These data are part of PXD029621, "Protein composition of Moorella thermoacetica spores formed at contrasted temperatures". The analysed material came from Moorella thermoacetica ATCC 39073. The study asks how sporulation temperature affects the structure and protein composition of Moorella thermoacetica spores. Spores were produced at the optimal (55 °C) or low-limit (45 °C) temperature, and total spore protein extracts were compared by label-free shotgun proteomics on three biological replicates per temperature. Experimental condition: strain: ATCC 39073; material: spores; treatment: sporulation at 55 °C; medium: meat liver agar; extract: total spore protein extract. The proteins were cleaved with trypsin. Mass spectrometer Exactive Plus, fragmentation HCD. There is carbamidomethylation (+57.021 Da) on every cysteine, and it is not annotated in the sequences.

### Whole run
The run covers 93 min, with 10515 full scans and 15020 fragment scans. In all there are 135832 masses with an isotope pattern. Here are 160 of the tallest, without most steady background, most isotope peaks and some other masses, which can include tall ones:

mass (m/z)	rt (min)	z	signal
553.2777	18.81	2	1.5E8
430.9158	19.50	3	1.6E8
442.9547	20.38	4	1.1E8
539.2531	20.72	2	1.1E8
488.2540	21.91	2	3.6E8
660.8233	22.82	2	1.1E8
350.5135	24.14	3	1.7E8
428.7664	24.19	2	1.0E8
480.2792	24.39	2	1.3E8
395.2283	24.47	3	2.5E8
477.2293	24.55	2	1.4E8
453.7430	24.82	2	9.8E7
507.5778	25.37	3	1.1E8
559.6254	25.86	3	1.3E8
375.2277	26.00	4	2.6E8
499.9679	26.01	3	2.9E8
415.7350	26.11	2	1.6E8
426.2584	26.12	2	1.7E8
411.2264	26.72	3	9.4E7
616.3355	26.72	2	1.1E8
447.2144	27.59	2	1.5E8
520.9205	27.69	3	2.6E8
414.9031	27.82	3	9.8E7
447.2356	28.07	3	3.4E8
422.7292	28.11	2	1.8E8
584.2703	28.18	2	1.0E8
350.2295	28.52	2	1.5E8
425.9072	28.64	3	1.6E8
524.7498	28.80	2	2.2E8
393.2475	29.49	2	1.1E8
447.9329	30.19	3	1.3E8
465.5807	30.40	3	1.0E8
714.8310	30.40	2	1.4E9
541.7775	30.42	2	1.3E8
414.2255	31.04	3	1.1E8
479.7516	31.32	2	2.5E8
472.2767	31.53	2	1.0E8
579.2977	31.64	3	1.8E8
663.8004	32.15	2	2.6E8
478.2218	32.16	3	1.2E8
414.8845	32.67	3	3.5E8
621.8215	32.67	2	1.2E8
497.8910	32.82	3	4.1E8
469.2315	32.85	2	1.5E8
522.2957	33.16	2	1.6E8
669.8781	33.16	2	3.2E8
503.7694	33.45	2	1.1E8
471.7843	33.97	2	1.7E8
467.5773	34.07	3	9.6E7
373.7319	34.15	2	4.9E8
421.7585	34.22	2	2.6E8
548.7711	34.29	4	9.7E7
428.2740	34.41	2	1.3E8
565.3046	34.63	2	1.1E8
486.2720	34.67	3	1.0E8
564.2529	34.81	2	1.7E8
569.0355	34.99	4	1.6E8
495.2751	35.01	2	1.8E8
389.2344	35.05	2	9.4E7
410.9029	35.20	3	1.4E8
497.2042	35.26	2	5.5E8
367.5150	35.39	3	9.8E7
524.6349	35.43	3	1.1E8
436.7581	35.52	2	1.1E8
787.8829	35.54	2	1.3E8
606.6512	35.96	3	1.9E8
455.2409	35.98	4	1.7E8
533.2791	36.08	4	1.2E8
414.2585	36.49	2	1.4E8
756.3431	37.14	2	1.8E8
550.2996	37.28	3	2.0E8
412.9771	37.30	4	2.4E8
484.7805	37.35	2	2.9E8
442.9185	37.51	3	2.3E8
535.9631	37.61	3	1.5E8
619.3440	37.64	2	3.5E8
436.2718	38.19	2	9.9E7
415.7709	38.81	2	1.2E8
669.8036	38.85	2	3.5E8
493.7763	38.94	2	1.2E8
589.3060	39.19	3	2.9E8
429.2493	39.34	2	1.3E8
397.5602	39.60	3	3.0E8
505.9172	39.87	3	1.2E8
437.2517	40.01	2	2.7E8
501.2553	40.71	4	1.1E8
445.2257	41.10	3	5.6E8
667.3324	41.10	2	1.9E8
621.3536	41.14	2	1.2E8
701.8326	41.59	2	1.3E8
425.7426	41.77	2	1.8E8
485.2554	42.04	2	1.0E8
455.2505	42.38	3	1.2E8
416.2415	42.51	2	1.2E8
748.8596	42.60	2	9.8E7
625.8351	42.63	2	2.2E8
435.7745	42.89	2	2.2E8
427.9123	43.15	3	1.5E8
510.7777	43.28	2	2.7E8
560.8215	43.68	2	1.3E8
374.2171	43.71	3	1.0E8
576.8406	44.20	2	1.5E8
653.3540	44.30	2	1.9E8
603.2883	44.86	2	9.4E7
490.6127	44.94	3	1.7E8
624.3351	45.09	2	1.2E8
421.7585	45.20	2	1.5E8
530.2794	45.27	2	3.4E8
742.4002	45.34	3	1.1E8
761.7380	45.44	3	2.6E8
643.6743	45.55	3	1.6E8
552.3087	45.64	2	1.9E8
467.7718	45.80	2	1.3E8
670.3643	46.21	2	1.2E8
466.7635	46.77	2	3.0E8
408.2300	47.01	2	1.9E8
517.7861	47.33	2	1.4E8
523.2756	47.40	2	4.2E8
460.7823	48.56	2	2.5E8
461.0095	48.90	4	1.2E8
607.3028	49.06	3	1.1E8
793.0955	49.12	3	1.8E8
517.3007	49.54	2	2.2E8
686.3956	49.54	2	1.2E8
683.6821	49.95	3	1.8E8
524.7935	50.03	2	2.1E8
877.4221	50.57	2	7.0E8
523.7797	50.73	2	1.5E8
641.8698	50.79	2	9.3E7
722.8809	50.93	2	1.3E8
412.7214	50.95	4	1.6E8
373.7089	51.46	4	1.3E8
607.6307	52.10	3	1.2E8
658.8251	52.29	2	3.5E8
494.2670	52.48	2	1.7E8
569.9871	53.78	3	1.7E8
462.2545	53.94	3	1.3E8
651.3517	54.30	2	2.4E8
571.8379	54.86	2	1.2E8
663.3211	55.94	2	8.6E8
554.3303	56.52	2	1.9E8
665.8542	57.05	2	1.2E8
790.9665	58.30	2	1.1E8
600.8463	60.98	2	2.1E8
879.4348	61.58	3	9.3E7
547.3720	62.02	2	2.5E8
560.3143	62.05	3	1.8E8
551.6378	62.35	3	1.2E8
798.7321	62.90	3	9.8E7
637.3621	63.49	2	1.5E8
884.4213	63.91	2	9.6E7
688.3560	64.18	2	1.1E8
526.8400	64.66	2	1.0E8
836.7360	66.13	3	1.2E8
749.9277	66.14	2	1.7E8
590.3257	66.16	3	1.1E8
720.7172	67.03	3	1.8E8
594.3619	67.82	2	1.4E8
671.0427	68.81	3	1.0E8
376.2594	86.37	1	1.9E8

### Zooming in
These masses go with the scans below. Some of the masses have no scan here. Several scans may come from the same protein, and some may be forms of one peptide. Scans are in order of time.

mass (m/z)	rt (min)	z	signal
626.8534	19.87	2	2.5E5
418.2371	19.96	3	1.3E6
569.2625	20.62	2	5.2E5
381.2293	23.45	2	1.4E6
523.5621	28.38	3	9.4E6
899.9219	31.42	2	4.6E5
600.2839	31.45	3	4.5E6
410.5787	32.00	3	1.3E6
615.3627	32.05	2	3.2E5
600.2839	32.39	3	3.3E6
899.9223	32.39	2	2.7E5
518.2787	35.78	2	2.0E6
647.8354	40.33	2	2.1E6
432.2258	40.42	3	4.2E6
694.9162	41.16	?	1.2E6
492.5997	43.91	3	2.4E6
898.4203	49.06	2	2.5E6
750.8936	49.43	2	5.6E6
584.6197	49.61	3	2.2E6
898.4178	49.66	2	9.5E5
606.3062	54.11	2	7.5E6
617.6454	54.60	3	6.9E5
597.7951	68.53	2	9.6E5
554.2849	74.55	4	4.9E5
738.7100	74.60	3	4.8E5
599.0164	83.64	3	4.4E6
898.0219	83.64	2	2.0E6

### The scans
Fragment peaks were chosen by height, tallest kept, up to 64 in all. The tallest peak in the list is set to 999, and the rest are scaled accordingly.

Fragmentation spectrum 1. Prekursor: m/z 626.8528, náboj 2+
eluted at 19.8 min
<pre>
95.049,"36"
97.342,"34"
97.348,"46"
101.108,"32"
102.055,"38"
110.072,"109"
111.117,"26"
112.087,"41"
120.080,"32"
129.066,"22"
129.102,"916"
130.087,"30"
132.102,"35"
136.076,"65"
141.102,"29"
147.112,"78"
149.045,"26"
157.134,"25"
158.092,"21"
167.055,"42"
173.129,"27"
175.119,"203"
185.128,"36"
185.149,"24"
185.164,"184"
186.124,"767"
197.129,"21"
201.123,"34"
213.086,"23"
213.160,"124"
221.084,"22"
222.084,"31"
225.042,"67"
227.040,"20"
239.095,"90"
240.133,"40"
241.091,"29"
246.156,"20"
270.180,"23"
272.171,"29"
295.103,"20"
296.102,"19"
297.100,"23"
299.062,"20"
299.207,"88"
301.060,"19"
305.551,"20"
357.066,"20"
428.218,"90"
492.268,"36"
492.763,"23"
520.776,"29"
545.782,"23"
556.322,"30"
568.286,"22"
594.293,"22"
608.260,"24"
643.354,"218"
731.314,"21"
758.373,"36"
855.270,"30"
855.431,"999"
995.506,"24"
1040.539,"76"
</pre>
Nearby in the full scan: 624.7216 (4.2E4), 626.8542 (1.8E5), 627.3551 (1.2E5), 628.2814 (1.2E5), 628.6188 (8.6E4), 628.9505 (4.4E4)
Assignments:
101.108: Imm-K
112.087: Imm-R-NH3
158.092: y1-NH3
175.119: y1
185.164: a2
213.160: b2
240.133: internal PAA
246.156: y2
270.180: b3
299.207: internal LGK
428.218: y9(2+)
492.268: y10(2+)
520.776: y11(2+)
556.322: y6
643.354: y7
758.373: y8
855.431: y9
1040.539: y11
Candidate: VLGKPDSPAAAAR (0.99)
From: dTTP/UTP pyrophosphatase (Moth_0535, Q2RL24)

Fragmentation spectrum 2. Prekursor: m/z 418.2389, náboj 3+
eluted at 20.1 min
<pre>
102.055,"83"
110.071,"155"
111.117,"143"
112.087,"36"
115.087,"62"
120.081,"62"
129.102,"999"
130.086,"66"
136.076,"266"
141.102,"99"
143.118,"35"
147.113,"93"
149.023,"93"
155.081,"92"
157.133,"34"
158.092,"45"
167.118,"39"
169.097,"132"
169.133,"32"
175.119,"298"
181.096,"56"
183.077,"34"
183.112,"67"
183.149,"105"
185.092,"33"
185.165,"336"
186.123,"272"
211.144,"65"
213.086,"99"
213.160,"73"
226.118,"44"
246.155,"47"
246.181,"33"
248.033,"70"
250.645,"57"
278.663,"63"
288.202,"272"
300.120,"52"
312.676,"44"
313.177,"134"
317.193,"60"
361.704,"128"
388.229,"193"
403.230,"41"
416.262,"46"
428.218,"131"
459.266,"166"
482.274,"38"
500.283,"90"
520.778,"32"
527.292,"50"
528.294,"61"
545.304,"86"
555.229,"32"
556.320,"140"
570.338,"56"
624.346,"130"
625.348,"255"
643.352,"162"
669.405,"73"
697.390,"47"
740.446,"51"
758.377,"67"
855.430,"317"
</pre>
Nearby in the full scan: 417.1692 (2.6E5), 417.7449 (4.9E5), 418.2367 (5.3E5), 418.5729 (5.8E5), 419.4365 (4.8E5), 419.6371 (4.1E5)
The same neutral mass as scan 1, in a different charge state and at about the same time. Recurring here: scan 1's y1, y2, y6, y7, y8, y9, y9(2+) and y11(2+).
Assignments:
112.087: Imm-R-NH3
158.092: y1-NH3
175.119: y1
185.165: a2
213.160: b2
246.155: y2
278.663: y6(2+)
300.120: internal PDS
313.177: y7-H2O(2+)
317.193: y3
388.229: y4
428.218: y9(2+)
459.266: y5
520.778: y11(2+)
556.320: y6
643.352: y7
697.390: b7
758.377: y8
855.430: y9
Candidate: VLGKPDSPAAAAR (0.99)
From: dTTP/UTP pyrophosphatase (Moth_0535, Q2RL24)

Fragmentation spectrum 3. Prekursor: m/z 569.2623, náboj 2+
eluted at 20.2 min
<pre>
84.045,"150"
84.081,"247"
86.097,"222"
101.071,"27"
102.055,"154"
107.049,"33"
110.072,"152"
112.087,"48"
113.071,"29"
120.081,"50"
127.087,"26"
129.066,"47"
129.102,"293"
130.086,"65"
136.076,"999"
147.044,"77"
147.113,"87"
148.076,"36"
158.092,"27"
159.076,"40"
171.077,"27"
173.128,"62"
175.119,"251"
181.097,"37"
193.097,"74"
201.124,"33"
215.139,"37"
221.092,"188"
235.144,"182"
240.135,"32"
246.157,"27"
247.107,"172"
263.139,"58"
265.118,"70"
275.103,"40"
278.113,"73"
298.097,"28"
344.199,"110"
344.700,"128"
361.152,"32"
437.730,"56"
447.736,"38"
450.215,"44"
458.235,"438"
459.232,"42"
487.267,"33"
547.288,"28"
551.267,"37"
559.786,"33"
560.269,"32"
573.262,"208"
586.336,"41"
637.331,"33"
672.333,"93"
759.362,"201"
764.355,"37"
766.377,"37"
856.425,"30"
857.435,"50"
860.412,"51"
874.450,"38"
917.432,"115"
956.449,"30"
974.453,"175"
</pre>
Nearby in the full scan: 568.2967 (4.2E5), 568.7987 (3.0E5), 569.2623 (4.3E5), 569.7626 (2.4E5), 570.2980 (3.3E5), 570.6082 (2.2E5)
Assignments: none made
Candidate: no confident match

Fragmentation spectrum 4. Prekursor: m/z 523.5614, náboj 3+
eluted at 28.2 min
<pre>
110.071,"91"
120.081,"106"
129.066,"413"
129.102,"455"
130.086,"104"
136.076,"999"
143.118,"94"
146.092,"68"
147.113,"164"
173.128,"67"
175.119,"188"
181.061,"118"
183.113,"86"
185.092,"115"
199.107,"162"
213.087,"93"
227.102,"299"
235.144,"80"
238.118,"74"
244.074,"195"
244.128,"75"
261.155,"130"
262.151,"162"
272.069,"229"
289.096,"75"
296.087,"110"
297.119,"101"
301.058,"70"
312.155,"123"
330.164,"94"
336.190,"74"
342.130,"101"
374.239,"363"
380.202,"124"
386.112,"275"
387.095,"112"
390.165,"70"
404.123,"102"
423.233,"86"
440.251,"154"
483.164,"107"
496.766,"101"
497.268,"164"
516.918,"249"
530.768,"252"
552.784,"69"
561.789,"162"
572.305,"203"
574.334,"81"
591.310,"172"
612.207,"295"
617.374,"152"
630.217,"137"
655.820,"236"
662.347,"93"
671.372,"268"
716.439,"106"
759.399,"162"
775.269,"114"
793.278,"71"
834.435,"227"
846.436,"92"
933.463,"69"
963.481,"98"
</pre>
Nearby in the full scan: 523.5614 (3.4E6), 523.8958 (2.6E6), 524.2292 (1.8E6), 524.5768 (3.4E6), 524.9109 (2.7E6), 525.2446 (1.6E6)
Assignments: none made
Candidate: unknown

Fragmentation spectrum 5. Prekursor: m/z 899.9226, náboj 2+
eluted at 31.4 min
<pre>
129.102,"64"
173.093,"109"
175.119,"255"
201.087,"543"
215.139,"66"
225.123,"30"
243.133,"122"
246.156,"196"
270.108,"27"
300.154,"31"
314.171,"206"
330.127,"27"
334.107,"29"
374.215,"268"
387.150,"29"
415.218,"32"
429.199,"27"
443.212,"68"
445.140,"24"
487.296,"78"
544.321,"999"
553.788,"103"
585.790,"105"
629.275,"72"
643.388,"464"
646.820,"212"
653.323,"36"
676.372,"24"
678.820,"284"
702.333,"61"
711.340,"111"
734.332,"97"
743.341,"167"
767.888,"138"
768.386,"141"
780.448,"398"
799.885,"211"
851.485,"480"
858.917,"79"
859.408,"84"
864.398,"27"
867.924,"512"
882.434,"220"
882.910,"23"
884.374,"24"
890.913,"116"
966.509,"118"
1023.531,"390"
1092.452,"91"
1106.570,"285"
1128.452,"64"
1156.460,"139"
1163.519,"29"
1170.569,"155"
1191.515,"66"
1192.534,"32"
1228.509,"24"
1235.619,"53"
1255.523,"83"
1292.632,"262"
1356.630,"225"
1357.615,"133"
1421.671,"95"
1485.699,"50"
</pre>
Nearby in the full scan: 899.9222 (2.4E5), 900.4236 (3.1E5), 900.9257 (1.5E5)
Assignments:
173.093: a2
175.119: y1
201.087: b2
215.139: internal EL-CO
225.123: internal EL-H2O
243.133: internal EL
246.156: y2
300.154: internal LEG
314.171: b3
334.107: internal GEM[Oxidation]
374.215: y3
415.218: a4
429.199: internal ELEG
443.212: b4
487.296: y4
544.321: y5
553.788: y11-CH4SO(2+)
585.790: y11(2+)
629.275: b6
643.388: y6
646.820: y13-CH4SO(2+)
678.820: y13(2+)
711.340: y14-CH4SO(2+)
734.332: y14-H2O(2+)
743.341: y14(2+)
767.888: y15-CH4SO(2+)
768.386: y15-CH4SO(2+) isotope
780.448: y7
799.885: y15(2+)
851.485: y8
864.398: y16(2+)
867.924: parent-CH4SO(2+)
890.913: parent-H2O(2+)
966.509: y9
1023.531: y10
1092.452: b11-CH4SO
1106.570: y11-CH4SO
1156.460: b11
1170.569: y11
1235.619: y12-CH4SO
1255.523: b12
1292.632: y13-CH4SO
1356.630: y13
1421.671: y14-CH4SO
Candidate: AELEGEM[Oxidation]GDAHVGLQAR (0.99)
From: Protein RecA (recA, Q2RJJ6)

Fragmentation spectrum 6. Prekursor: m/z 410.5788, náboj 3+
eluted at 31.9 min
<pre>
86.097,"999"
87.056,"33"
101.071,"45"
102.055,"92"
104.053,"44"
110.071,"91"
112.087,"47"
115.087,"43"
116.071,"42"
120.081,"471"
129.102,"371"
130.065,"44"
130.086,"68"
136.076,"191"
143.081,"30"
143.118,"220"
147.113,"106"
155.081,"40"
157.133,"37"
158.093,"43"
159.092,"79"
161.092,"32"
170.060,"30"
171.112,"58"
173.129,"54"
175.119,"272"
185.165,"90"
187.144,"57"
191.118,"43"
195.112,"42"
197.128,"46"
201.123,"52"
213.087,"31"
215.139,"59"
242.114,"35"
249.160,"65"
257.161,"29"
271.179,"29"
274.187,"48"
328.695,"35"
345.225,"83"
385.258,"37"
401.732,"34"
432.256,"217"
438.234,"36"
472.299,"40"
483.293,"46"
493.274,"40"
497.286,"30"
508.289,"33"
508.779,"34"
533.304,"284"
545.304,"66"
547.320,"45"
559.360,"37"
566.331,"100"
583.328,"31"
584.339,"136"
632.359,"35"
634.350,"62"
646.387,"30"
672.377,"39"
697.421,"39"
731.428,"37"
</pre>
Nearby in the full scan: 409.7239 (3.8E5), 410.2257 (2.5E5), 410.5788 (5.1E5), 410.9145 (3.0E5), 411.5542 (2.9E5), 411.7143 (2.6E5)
Assignments:
86.097: Imm-L/I
112.087: Imm-R-NH3
143.118: internal AV-CO
155.081: internal PG
158.093: y1-NH3
171.112: internal AV
173.129: internal SL-CO
175.119: y1
187.144: internal LT-CO
197.128: internal LT-H2O
201.123: internal SL
215.139: internal LT
242.114: internal PGS
257.161: y2-NH3
274.187: y2
345.225: y3
432.256: y4
483.293: b5
533.304: y5
566.331: b6-H2O
584.339: b6
646.387: y6
697.421: b7
Candidate: KPGSLTITSAVR (0.99)
From: GTP cyclohydrolase 1 (folE, Q2RLE7)

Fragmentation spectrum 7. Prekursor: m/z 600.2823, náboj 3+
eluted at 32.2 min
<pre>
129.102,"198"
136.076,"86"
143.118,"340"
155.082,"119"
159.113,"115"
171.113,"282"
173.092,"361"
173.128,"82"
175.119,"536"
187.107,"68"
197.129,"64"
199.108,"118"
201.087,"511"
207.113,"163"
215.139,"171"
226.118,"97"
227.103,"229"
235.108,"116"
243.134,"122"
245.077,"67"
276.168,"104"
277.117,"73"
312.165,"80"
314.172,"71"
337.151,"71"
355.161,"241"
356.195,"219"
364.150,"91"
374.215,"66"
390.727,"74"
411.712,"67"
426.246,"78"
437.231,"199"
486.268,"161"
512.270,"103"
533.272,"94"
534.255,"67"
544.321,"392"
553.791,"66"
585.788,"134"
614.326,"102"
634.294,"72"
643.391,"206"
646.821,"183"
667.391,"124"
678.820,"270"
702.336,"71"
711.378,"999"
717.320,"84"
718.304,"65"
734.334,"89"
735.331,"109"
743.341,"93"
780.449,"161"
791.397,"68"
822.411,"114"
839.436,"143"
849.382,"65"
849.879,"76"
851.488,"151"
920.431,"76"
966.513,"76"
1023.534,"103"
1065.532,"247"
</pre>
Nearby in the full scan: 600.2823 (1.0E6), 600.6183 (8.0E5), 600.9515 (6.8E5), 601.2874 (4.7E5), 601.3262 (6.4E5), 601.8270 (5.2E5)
Same neutral mass as scan 5, in a different charge state. Shared peaks include that scan's y6, y7, y8, y9, y10, y11(2+), y13(2+) and y14(2+).
Assignments:
173.092: a2
175.119: y1
201.087: b2
314.172: b3
374.215: y3
390.727: y7(2+)
426.246: y8(2+)
512.270: y10(2+)
544.321: y5
553.791: y11-CH4SO(2+)
585.788: y11(2+)
643.391: y6
646.821: y13-CH4SO(2+)
678.820: y13(2+)
734.334: y14-H2O(2+)
743.341: y14(2+)
780.449: y7
851.488: y8
966.513: y9
1023.534: y10
Candidate: AELEGEM[Oxidation]GDAHVGLQAR (0.99)
From: Protein RecA (recA, Q2RJJ6)

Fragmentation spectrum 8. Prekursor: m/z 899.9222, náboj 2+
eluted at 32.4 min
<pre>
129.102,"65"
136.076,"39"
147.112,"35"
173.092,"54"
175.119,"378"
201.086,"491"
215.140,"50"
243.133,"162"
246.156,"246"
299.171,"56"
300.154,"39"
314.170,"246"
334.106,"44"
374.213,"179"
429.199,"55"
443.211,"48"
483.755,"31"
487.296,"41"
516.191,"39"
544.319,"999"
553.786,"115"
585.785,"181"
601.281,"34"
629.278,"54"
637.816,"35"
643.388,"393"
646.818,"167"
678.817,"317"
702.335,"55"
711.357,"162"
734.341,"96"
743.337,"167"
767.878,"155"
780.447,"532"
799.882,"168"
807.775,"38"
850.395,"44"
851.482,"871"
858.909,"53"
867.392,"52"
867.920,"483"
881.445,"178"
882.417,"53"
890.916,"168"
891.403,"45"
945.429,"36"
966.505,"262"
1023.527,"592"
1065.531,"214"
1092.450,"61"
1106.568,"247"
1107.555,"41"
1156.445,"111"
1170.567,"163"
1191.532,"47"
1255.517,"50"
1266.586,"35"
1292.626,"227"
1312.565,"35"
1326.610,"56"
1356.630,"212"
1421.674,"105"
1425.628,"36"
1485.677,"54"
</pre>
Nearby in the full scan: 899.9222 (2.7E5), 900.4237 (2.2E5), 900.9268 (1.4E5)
Same precursor as scan 5. The peaks in common include scan 5's y9, y10, y11, y11(2+), y13, y13(2+), y14(2+) and y15(2+).
Assignments:
173.092: a2
175.119: y1
201.086: b2
215.140: internal EL-CO
243.133: internal EL
246.156: y2
299.171: internal GLQ
300.154: internal LEG
314.170: b3
334.106: internal GEM[Oxidation]
374.213: y3
429.199: internal ELEG
443.211: b4
483.755: y9(2+)
487.296: y4
544.319: y5
553.786: y11-CH4SO(2+)
585.785: y11(2+)
601.281: a6
629.278: b6
643.388: y6
646.818: y13-CH4SO(2+)
678.817: y13(2+)
734.341: y14-H2O(2+)
743.337: y14(2+)
767.878: y15-CH4SO(2+)
780.447: y7
799.882: y15(2+)
851.482: y8
867.920: parent-CH4SO(2+)
890.916: parent-H2O(2+)
891.403: parent-NH3(2+)
966.505: y9
1023.527: y10
1092.450: b11-CH4SO
1106.568: y11-CH4SO
1156.445: b11
1170.567: y11
1191.532: b12-CH4SO
1255.517: b12
1292.626: y13-CH4SO
1356.630: y13
1421.674: y14-CH4SO
1425.628: b14
1485.677: y14
Candidate: AELEGEM[Oxidation]GDAHVGLQAR (0.99)
From: Protein RecA (recA, Q2RJJ6)

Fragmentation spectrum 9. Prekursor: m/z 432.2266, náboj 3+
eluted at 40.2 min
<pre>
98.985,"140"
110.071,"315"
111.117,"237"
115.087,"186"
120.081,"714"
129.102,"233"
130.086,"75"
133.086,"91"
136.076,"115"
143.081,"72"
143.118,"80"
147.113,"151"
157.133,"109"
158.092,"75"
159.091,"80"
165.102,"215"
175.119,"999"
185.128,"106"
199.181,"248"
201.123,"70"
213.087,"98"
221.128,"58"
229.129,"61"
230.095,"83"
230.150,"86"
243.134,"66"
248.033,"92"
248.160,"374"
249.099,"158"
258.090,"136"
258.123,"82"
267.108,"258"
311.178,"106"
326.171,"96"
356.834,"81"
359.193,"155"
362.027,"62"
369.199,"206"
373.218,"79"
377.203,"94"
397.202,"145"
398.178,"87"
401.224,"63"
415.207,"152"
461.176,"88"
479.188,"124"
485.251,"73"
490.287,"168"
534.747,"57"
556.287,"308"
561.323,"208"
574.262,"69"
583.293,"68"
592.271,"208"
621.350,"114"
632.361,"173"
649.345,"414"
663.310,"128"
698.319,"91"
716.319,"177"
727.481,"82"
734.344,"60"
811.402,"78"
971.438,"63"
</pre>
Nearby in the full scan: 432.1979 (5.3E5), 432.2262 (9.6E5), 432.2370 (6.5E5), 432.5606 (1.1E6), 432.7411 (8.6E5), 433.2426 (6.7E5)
Assignments:
110.071: Imm-H
129.102: y1-H2O
130.086: y1-NH3
147.113: y1
230.150: y2-H2O
248.160: y2
249.099: b2-H2O
267.108: b2
326.171: internal PDL
359.193: y3-H2O
377.203: y3
461.176: b4-H2O
479.188: b4
490.287: y4
561.323: y5
574.262: b5-H2O
592.271: b5
632.361: y6
663.310: b6
734.344: b7
Candidate: EHPDLAAALETK (0.99)
From: Protein RecA (recA, Q2RJJ6)

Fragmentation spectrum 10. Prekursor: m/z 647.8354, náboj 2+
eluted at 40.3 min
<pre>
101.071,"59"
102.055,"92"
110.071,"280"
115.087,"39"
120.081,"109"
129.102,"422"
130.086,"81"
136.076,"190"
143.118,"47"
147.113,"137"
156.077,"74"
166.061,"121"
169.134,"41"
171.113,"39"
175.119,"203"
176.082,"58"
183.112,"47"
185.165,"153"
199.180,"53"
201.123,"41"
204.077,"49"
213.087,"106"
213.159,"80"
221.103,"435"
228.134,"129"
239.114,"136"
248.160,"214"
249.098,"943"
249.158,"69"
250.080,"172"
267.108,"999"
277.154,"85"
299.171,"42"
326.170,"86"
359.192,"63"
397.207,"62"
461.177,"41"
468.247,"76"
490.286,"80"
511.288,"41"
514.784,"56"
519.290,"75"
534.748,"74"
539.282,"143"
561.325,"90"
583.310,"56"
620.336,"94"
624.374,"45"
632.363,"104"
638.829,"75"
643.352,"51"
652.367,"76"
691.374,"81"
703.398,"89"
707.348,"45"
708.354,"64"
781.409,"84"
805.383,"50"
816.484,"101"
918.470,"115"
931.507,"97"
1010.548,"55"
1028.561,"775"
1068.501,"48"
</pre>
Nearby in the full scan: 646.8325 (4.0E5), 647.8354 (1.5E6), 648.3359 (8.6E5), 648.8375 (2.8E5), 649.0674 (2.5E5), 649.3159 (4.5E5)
The same neutral mass as scan 9, at another charge and at about the same time. The peaks in common include scan 9's b2, y1, y2, y4, y5 and y6.
Assignments:
102.055: a1
110.071: Imm-H
129.102: y1-H2O
130.086: y1-NH3
147.113: y1
213.087: internal PD
239.114: a2
248.160: y2
249.098: b2-H2O
267.108: b2
326.170: internal PDL
359.192: y3-H2O
397.207: internal PDLA
461.177: b4-H2O
468.247: internal PDLAA
490.286: y4
514.784: y10(2+)
539.282: internal PDLAAA
561.325: y5
583.310: y11(2+)
632.363: y6
638.829: parent-H2O(2+)
703.398: y7
805.383: b8
816.484: y8
918.470: b9
931.507: y9
1010.548: y10-H2O
1028.561: y10
Candidate: EHPDLAAALETK (0.99)
From: Protein RecA (recA, Q2RJJ6)

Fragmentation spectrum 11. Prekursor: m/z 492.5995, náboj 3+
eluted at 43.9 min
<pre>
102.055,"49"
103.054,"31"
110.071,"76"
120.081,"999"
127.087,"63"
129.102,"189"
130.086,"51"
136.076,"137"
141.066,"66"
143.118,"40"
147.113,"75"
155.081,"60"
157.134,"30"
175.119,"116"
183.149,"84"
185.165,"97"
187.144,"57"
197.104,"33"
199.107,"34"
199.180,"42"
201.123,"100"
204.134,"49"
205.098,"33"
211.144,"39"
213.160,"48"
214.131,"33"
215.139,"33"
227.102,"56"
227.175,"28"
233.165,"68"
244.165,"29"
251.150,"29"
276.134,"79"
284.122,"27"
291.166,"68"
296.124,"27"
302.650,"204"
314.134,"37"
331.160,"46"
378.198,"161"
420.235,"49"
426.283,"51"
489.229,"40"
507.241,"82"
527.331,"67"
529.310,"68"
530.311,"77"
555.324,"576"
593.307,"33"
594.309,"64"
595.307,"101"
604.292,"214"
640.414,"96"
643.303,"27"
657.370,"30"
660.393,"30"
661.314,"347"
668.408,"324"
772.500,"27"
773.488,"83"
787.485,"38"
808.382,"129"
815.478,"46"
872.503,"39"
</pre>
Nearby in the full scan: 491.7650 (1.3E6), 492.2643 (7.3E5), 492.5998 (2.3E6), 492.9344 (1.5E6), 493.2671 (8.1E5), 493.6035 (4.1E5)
Assignments:
102.055: Imm-E
120.081: Imm-F
127.087: internal GP-CO
129.102: y1-H2O
130.086: y1-NH3
147.113: y1
155.081: internal GP
185.165: internal VI-CO
197.104: b2-NH3
199.107: internal PE-CO
204.134: y2
205.098: internal FG
213.160: internal VI
214.131: b2
227.102: internal PE
284.122: internal GPE
291.166: y3
296.124: internal PES-H2O
302.650: y6(2+)
314.134: internal PES
331.160: y7(2+)
378.198: y4
426.283: b4
489.229: y5-H2O
507.241: y5
527.331: a5
555.324: b5
604.292: y6
640.414: a6
643.303: y7-H2O
661.314: y7
668.408: b6
787.485: a7
808.382: y8
815.478: b7
872.503: b8
Candidate: GRVIEIFGPESSGK (0.99)
From: Protein RecA (recA, Q2RJJ6)

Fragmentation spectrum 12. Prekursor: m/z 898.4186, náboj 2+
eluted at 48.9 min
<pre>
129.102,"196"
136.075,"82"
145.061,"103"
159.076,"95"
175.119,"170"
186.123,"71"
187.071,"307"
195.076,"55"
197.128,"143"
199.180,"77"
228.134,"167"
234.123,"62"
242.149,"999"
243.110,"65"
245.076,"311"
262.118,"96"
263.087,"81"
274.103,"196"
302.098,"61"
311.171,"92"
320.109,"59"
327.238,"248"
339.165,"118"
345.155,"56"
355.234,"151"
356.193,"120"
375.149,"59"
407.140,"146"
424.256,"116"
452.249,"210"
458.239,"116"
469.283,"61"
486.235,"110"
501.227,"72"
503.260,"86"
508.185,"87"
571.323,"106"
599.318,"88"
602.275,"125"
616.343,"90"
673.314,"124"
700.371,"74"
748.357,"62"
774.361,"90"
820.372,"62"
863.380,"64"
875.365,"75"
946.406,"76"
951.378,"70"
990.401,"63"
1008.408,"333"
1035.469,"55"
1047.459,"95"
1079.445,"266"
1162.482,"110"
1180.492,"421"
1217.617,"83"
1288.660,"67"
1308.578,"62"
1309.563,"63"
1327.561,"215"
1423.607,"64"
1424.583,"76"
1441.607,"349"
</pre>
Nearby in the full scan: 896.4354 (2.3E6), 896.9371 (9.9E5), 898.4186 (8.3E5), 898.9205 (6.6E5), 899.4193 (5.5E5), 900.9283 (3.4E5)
Assignments:
145.061: internal SG
159.076: internal DA-CO
186.123: internal GK
187.071: internal DA
228.134: internal IN
234.123: internal NF-CO
242.149: b3
245.076: y2-H2O
262.118: internal NF
263.087: y2
274.103: internal SGE
302.098: y3-H2O
320.109: y3
327.238: a4
355.234: b4
375.149: internal DATS
407.140: y4
452.249: b5-NH3
469.283: b5
508.185: y5
599.318: b6-NH3
616.343: b6
700.371: b7-NH3
951.378: y9
990.401: y10-H2O
1008.408: y10
1079.445: y11
1162.482: y12-H2O
1180.492: y12
1217.617: b12
1288.660: b13
1309.563: y13-H2O
1327.561: y13
1423.607: y14-H2O
1424.583: y14-NH3
1441.607: y14
Candidate: AGLINFTAGKEDATSGED (0.99)
From: Protein RecA (recA, Q2RJJ6)

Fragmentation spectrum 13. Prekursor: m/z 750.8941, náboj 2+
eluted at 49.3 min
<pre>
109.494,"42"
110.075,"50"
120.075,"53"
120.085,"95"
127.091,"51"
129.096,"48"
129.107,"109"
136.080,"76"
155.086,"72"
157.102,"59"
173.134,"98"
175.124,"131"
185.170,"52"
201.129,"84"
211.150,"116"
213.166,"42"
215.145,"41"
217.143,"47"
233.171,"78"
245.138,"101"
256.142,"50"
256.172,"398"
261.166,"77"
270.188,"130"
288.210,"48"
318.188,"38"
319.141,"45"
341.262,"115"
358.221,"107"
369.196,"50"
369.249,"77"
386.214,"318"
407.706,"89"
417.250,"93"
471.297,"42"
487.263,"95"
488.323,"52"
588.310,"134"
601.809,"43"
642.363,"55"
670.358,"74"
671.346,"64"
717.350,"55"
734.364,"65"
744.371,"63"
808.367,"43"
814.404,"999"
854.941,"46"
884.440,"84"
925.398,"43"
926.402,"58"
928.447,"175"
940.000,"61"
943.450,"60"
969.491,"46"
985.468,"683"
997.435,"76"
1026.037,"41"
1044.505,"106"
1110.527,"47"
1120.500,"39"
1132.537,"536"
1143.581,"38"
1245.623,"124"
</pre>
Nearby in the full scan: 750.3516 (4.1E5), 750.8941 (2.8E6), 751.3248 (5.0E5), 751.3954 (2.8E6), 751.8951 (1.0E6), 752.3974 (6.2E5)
Assignments:
319.141: internal FGN
369.249: b4
386.214: y4
407.706: y8(2+)
417.250: internal GVLF
487.263: y5
588.310: y6
670.358: b7-NH3
717.350: y7
814.404: y8
928.447: y9
985.468: y10
1132.537: y11
1245.623: y12
Candidate: VGVLFGNPETTPGGR (0.99)
From: Protein RecA (recA, Q2RJJ6)

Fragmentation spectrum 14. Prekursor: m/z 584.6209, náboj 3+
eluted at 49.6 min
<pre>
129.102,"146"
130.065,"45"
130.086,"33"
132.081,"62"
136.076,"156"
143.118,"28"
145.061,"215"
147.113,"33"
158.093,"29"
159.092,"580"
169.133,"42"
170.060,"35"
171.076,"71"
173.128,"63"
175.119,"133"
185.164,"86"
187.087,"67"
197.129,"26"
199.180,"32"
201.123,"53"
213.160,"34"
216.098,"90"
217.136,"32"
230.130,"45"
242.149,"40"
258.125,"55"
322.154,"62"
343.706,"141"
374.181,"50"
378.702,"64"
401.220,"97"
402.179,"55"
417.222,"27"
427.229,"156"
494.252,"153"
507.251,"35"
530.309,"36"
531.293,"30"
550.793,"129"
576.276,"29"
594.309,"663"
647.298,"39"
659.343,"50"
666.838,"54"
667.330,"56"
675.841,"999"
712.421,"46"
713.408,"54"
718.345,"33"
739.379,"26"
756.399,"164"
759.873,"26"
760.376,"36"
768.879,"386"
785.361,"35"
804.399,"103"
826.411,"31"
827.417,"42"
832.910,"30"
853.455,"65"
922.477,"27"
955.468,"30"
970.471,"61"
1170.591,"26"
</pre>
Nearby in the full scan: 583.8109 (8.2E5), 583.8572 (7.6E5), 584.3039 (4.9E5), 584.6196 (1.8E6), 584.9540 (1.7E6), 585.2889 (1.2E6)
Assignments:
136.076: Imm-Y
145.061: b2
158.093: y1-NH3
159.092: Imm-W
173.128: internal SL-CO
175.119: y1
201.123: internal SL
216.098: b3
230.130: internal AW-CO
258.125: internal AW
343.706: y6(2+)
374.181: a4
401.220: y7(2+)
402.179: b4
417.222: y4
494.252: y9(2+)
530.309: y5
550.793: y10(2+)
594.309: y11(2+)
666.838: y12-H2O(2+)
667.330: y12-NH3(2+)
675.841: y12(2+)
759.873: y13-H2O(2+)
760.376: y13-H2O(2+) isotope
768.879: y13(2+)
804.399: y14(2+)
832.910: y15(2+)
970.471: y9-NH3
1170.591: y11-NH3
Candidate: SGAWYSLGEDRLGQGR (0.99)
From: Protein RecA (recA, Q2RJJ6)

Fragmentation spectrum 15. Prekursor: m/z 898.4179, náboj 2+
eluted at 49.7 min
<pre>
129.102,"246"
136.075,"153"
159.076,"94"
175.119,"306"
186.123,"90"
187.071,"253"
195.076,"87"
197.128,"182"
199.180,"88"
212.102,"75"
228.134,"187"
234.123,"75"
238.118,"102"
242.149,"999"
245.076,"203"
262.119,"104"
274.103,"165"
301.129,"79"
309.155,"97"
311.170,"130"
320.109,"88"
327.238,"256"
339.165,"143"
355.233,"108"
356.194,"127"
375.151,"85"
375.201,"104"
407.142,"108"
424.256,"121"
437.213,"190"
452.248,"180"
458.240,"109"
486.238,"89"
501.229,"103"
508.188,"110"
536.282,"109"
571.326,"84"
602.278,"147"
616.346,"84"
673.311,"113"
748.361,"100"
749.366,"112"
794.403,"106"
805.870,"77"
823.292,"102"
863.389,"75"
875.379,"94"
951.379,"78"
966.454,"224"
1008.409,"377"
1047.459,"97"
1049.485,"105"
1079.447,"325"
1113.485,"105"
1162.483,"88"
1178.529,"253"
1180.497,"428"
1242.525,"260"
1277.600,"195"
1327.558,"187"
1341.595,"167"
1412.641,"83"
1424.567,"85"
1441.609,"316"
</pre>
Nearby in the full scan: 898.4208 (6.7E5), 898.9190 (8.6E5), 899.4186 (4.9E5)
The same precursor as scan 12. The peaks in common include scan 12's y4, y5, y9, y10, y11, y12, y13 and y14.
Assignments:
242.149: b3
245.076: y2-H2O
274.103: internal SGE
320.109: y3
327.238: a4
355.233: b4
375.151: internal DATS
375.201: internal INF
407.142: y4
452.248: b5-NH3
508.188: y5
616.346: b6
823.292: y8
951.379: y9
1008.409: y10
1079.447: y11
1162.483: y12-H2O
1180.497: y12
1327.558: y13
1424.567: y14-NH3
1441.609: y14
Candidate: AGLINFTAGKEDATSGED (0.99)
From: Protein RecA (recA, Q2RJJ6)

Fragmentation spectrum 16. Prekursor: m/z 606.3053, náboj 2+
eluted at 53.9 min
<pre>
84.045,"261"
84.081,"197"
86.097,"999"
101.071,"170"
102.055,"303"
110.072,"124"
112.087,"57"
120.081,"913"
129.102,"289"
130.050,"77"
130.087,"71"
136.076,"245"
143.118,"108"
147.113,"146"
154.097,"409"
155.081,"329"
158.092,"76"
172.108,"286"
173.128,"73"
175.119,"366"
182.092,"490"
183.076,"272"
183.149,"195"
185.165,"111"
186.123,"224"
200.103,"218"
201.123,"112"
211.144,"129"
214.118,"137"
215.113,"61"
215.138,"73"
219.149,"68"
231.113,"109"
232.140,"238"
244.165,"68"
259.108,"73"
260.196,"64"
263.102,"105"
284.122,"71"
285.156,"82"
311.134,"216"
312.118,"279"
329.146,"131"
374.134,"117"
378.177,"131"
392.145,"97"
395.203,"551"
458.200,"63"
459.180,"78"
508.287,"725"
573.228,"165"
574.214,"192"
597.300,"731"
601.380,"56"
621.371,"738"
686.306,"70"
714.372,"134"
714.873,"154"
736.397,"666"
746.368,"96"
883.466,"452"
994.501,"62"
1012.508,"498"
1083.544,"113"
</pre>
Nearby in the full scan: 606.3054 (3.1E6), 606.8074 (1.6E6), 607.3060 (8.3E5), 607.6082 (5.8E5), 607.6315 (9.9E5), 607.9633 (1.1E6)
Assignments:
84.045: Imm-E-H2O
86.097: Imm-L/I
101.071: a1
102.055: Imm-E
112.087: Imm-R-NH3
120.081: Imm-F
136.076: Imm-Y
158.092: y1-NH3
172.108: a2
175.119: y1
182.092: b2-H2O
183.076: b2-NH3
200.103: b2
215.113: y2-NH3
232.140: y2
263.102: internal FD
311.134: b3-H2O
312.118: b3-NH3
329.146: b3
374.134: internal EFD-H2O
378.177: y3-NH3
392.145: internal EFD
395.203: y3
458.200: b4-H2O
508.287: y4
573.228: b5-H2O
574.214: b5-NH3
597.300: parent-H2O(2+)
621.371: y5
736.397: y6
883.466: y7
994.501: y8-H2O
1012.508: y8
1083.544: y9
Candidate: QAEFDIIYGR (0.99)
From: Protein RecA (recA, Q2RJJ6)

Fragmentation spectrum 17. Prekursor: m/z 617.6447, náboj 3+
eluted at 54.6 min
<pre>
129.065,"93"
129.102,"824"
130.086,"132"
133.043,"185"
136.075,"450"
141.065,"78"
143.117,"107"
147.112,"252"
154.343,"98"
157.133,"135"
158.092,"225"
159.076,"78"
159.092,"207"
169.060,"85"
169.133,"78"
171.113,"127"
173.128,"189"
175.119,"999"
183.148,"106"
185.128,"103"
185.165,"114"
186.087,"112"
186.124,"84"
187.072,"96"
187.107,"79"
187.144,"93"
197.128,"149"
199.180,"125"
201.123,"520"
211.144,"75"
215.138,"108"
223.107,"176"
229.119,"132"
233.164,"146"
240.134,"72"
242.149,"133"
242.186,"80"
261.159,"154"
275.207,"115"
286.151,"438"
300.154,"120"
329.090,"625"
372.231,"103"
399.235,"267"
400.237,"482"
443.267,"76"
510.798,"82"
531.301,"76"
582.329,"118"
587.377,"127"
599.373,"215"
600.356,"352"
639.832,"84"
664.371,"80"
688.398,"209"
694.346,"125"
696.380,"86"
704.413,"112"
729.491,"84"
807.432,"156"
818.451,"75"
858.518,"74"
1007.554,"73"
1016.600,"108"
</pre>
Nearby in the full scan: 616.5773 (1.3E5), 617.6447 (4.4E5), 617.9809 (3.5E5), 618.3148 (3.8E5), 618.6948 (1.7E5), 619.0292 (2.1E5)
Assignments:
129.102: y1-H2O
130.086: y1-NH3
133.043: Imm-C(cam)
147.112: y1
159.076: a2
169.060: b2-H2O
187.072: b2
275.207: y2
329.090: b3-H2O
582.329: y10(2+)
599.373: y5-NH3
639.832: y11(2+)
696.380: y12(2+)
729.491: y6
858.518: y7
1016.600: y9
Candidate: EGCLLDM[Oxidation]GTELDIIKK (0.99)
From: Protein RecA (recA, Q2RJJ6)

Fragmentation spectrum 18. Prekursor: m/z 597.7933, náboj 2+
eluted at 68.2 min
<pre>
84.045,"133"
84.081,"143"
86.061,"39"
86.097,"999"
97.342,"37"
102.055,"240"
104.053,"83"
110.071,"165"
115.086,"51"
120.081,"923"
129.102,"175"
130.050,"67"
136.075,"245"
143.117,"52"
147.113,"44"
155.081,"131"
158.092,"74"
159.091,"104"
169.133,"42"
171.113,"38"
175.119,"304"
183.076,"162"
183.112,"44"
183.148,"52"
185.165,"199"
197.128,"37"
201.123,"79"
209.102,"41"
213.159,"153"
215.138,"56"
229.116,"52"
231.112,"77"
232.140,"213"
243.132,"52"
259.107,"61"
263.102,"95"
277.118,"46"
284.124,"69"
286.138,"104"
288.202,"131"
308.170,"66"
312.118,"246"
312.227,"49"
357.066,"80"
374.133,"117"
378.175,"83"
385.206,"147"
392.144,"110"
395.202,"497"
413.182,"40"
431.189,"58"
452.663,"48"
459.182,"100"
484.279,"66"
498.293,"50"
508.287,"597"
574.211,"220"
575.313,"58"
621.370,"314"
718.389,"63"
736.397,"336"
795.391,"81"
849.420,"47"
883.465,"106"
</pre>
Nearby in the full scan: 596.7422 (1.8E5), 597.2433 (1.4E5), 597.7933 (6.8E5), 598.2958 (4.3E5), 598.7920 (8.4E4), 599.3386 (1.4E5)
Compared with scan 16, the neutral mass is about 17.02 Da lighter. Recurring here: that scan's y1, y2, y3, y4, y5, y6 and y7. Moved by the same mass: scan 16's b2 to 183.076, b3 to 312.118.
Assignments:
84.045: a1
86.097: Imm-L/I
102.055: Imm-E
120.081: Imm-F
136.075: Imm-Y
155.081: a2
158.092: y1-NH3
175.119: y1
183.076: b2
201.123: internal DI-CO
229.116: internal DI
232.140: y2
259.107: internal EF-H2O
263.102: internal FD
277.118: internal EF
284.124: a3
312.118: b3
374.133: internal EFD-H2O
378.175: y3-NH3
392.144: internal EFD
395.202: y3
431.189: a4
459.182: b4
508.287: y4
574.211: b5
621.370: y5
718.389: y6-H2O
736.397: y6
883.465: y7
Candidate: [Gln->pyro-Glu]-QAEFDIIYGR (0.99)
From: Protein RecA (recA, Q2RJJ6)

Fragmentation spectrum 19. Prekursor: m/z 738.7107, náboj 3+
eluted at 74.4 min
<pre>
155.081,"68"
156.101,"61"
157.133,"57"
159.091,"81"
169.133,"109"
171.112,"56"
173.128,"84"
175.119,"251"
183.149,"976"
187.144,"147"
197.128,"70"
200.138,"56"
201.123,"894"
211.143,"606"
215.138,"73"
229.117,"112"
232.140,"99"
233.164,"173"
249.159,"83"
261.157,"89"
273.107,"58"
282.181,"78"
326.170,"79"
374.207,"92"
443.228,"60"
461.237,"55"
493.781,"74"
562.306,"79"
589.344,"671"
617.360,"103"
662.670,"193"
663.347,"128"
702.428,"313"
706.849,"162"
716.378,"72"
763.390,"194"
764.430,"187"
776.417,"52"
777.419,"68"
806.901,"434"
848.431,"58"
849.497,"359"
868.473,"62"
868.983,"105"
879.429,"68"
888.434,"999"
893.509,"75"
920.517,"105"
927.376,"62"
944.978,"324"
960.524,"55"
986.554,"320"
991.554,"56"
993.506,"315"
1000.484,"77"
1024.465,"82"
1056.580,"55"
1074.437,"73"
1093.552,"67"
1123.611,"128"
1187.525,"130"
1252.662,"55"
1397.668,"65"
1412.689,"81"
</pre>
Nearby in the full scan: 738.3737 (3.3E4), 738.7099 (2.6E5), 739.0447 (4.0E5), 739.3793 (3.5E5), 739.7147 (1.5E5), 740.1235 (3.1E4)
Assignments:
171.112: internal LG
175.119: y1
183.149: internal IP-CO
201.123: a2
211.143: internal IP
229.117: b2
232.140: y2
233.164: internal FL-CO
261.157: internal FL
326.170: b3
374.207: internal PLY
461.237: internal PLYS
493.781: y8(2+)
562.306: y9(2+)
589.344: y5
662.670: y16(3+)
702.428: y6
706.849: y11(2+)
763.390: y12(2+)
806.901: y13(2+)
849.497: y7
879.429: y14-H2O(2+)
888.434: y14(2+)
944.978: y15(2+)
986.554: y8
993.506: y16(2+)
1123.611: y9
1252.662: y10
1412.689: y11
Candidate: DIPLYSICEHHFLPFLGR (0.99)
From: GTP cyclohydrolase 1 (folE, Q2RLE7)

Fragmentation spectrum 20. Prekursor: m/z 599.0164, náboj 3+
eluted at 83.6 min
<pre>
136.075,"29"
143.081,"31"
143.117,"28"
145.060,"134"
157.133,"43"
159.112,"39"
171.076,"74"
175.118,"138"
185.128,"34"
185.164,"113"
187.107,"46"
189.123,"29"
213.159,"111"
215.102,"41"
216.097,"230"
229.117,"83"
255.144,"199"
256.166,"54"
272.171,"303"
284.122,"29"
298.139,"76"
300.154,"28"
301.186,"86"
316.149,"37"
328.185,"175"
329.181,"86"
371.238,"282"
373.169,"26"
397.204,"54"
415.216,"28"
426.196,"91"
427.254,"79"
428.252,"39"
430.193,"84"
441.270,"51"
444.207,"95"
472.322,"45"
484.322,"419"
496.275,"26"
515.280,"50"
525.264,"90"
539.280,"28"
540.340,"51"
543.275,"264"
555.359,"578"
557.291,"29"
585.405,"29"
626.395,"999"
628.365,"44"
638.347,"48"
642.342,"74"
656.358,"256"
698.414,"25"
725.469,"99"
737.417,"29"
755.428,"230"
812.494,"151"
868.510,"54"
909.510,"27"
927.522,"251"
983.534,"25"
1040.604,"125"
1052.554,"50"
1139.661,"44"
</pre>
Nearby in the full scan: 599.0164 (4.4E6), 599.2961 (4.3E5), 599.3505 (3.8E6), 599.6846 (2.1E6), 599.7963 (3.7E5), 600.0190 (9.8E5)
Assignments:
143.081: internal AA
145.060: b2
157.133: internal AI-CO
159.112: internal SV-CO
175.118: y1
185.128: internal AI
185.164: internal VI-CO
187.107: internal SV
213.159: internal VI
215.102: internal DV
216.097: b3
229.117: internal ID
255.144: y2-NH3
256.166: internal AAL
272.171: y2
298.139: internal IDS-H2O
300.154: internal AID
301.186: a4
316.149: internal IDS
328.185: internal IDV
329.181: b4
371.238: y3
373.169: internal DSVA
415.216: internal VIDS
426.196: b5-H2O
427.254: internal DVIV
441.270: internal IDVI
444.207: b5
484.322: y4
515.280: a6
525.264: b6-H2O
543.275: b6
555.359: y5
626.395: y6
628.365: a7
638.347: b7-H2O
656.358: b7
725.469: y7
737.417: b8-H2O
755.428: b8
812.494: y8
868.510: b9
909.510: y9-H2O
927.522: y9
983.534: b10
1040.604: y10
1052.554: b11-H2O
Candidate: SGAIDVIVIDSVAALVPR (0.99)
From: Protein RecA (recA, Q2RJJ6)

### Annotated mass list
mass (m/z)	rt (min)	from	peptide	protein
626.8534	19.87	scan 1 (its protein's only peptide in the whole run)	VLGKPDSPAAAAR	Moth_0535 (rests on one peptide)
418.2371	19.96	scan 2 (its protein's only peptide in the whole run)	VLGKPDSPAAAAR	Moth_0535 (rests on one peptide)
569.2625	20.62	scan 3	unassigned	-
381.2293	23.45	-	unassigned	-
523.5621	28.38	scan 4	unassigned	-
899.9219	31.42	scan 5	AELEGEM[Oxidation]GDAHVGLQAR	recA
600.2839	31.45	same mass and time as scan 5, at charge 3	AELEGEM[Oxidation]GDAHVGLQAR	recA
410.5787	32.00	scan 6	KPGSLTITSAVR	folE
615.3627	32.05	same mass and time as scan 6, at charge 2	KPGSLTITSAVR	folE
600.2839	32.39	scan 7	AELEGEM[Oxidation]GDAHVGLQAR	recA
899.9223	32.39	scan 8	AELEGEM[Oxidation]GDAHVGLQAR	recA
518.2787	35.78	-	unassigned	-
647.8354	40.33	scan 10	EHPDLAAALETK	recA
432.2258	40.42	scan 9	EHPDLAAALETK	recA
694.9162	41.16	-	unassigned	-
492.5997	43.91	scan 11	GRVIEIFGPESSGK	recA
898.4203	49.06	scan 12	AGLINFTAGKEDATSGED	recA
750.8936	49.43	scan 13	VGVLFGNPETTPGGR	recA
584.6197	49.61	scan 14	SGAWYSLGEDRLGQGR	recA
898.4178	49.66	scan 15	AGLINFTAGKEDATSGED	recA
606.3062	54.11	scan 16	QAEFDIIYGR	recA
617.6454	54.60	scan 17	EGCLLDM[Oxidation]GTELDIIKK	recA
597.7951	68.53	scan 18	[Gln->pyro-Glu]-QAEFDIIYGR	recA
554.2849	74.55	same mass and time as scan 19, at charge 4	DIPLYSICEHHFLPFLGR	folE
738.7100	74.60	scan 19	DIPLYSICEHHFLPFLGR	folE
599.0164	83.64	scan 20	SGAIDVIVIDSVAALVPR	recA
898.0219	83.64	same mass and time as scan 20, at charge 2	SGAIDVIVIDSVAALVPR	recA

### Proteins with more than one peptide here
- Scans 5, 7, 8, 9, 10, 11, 12, 13, 14, 15, 16, 17, 18 and 20: 9 peptides of Protein RecA (recA, Q2RJJ6). These scans cover residues 63-76, 139-173, 203-217, 261-270, 275-306, 315-326 and 331-348 of its 348 residues.
- Scans 6 and 19: 2 peptides of GTP cyclohydrolase 1 (folE, Q2RLE7). These scans cover residues 68-85 and 154-165 of its 185 residues.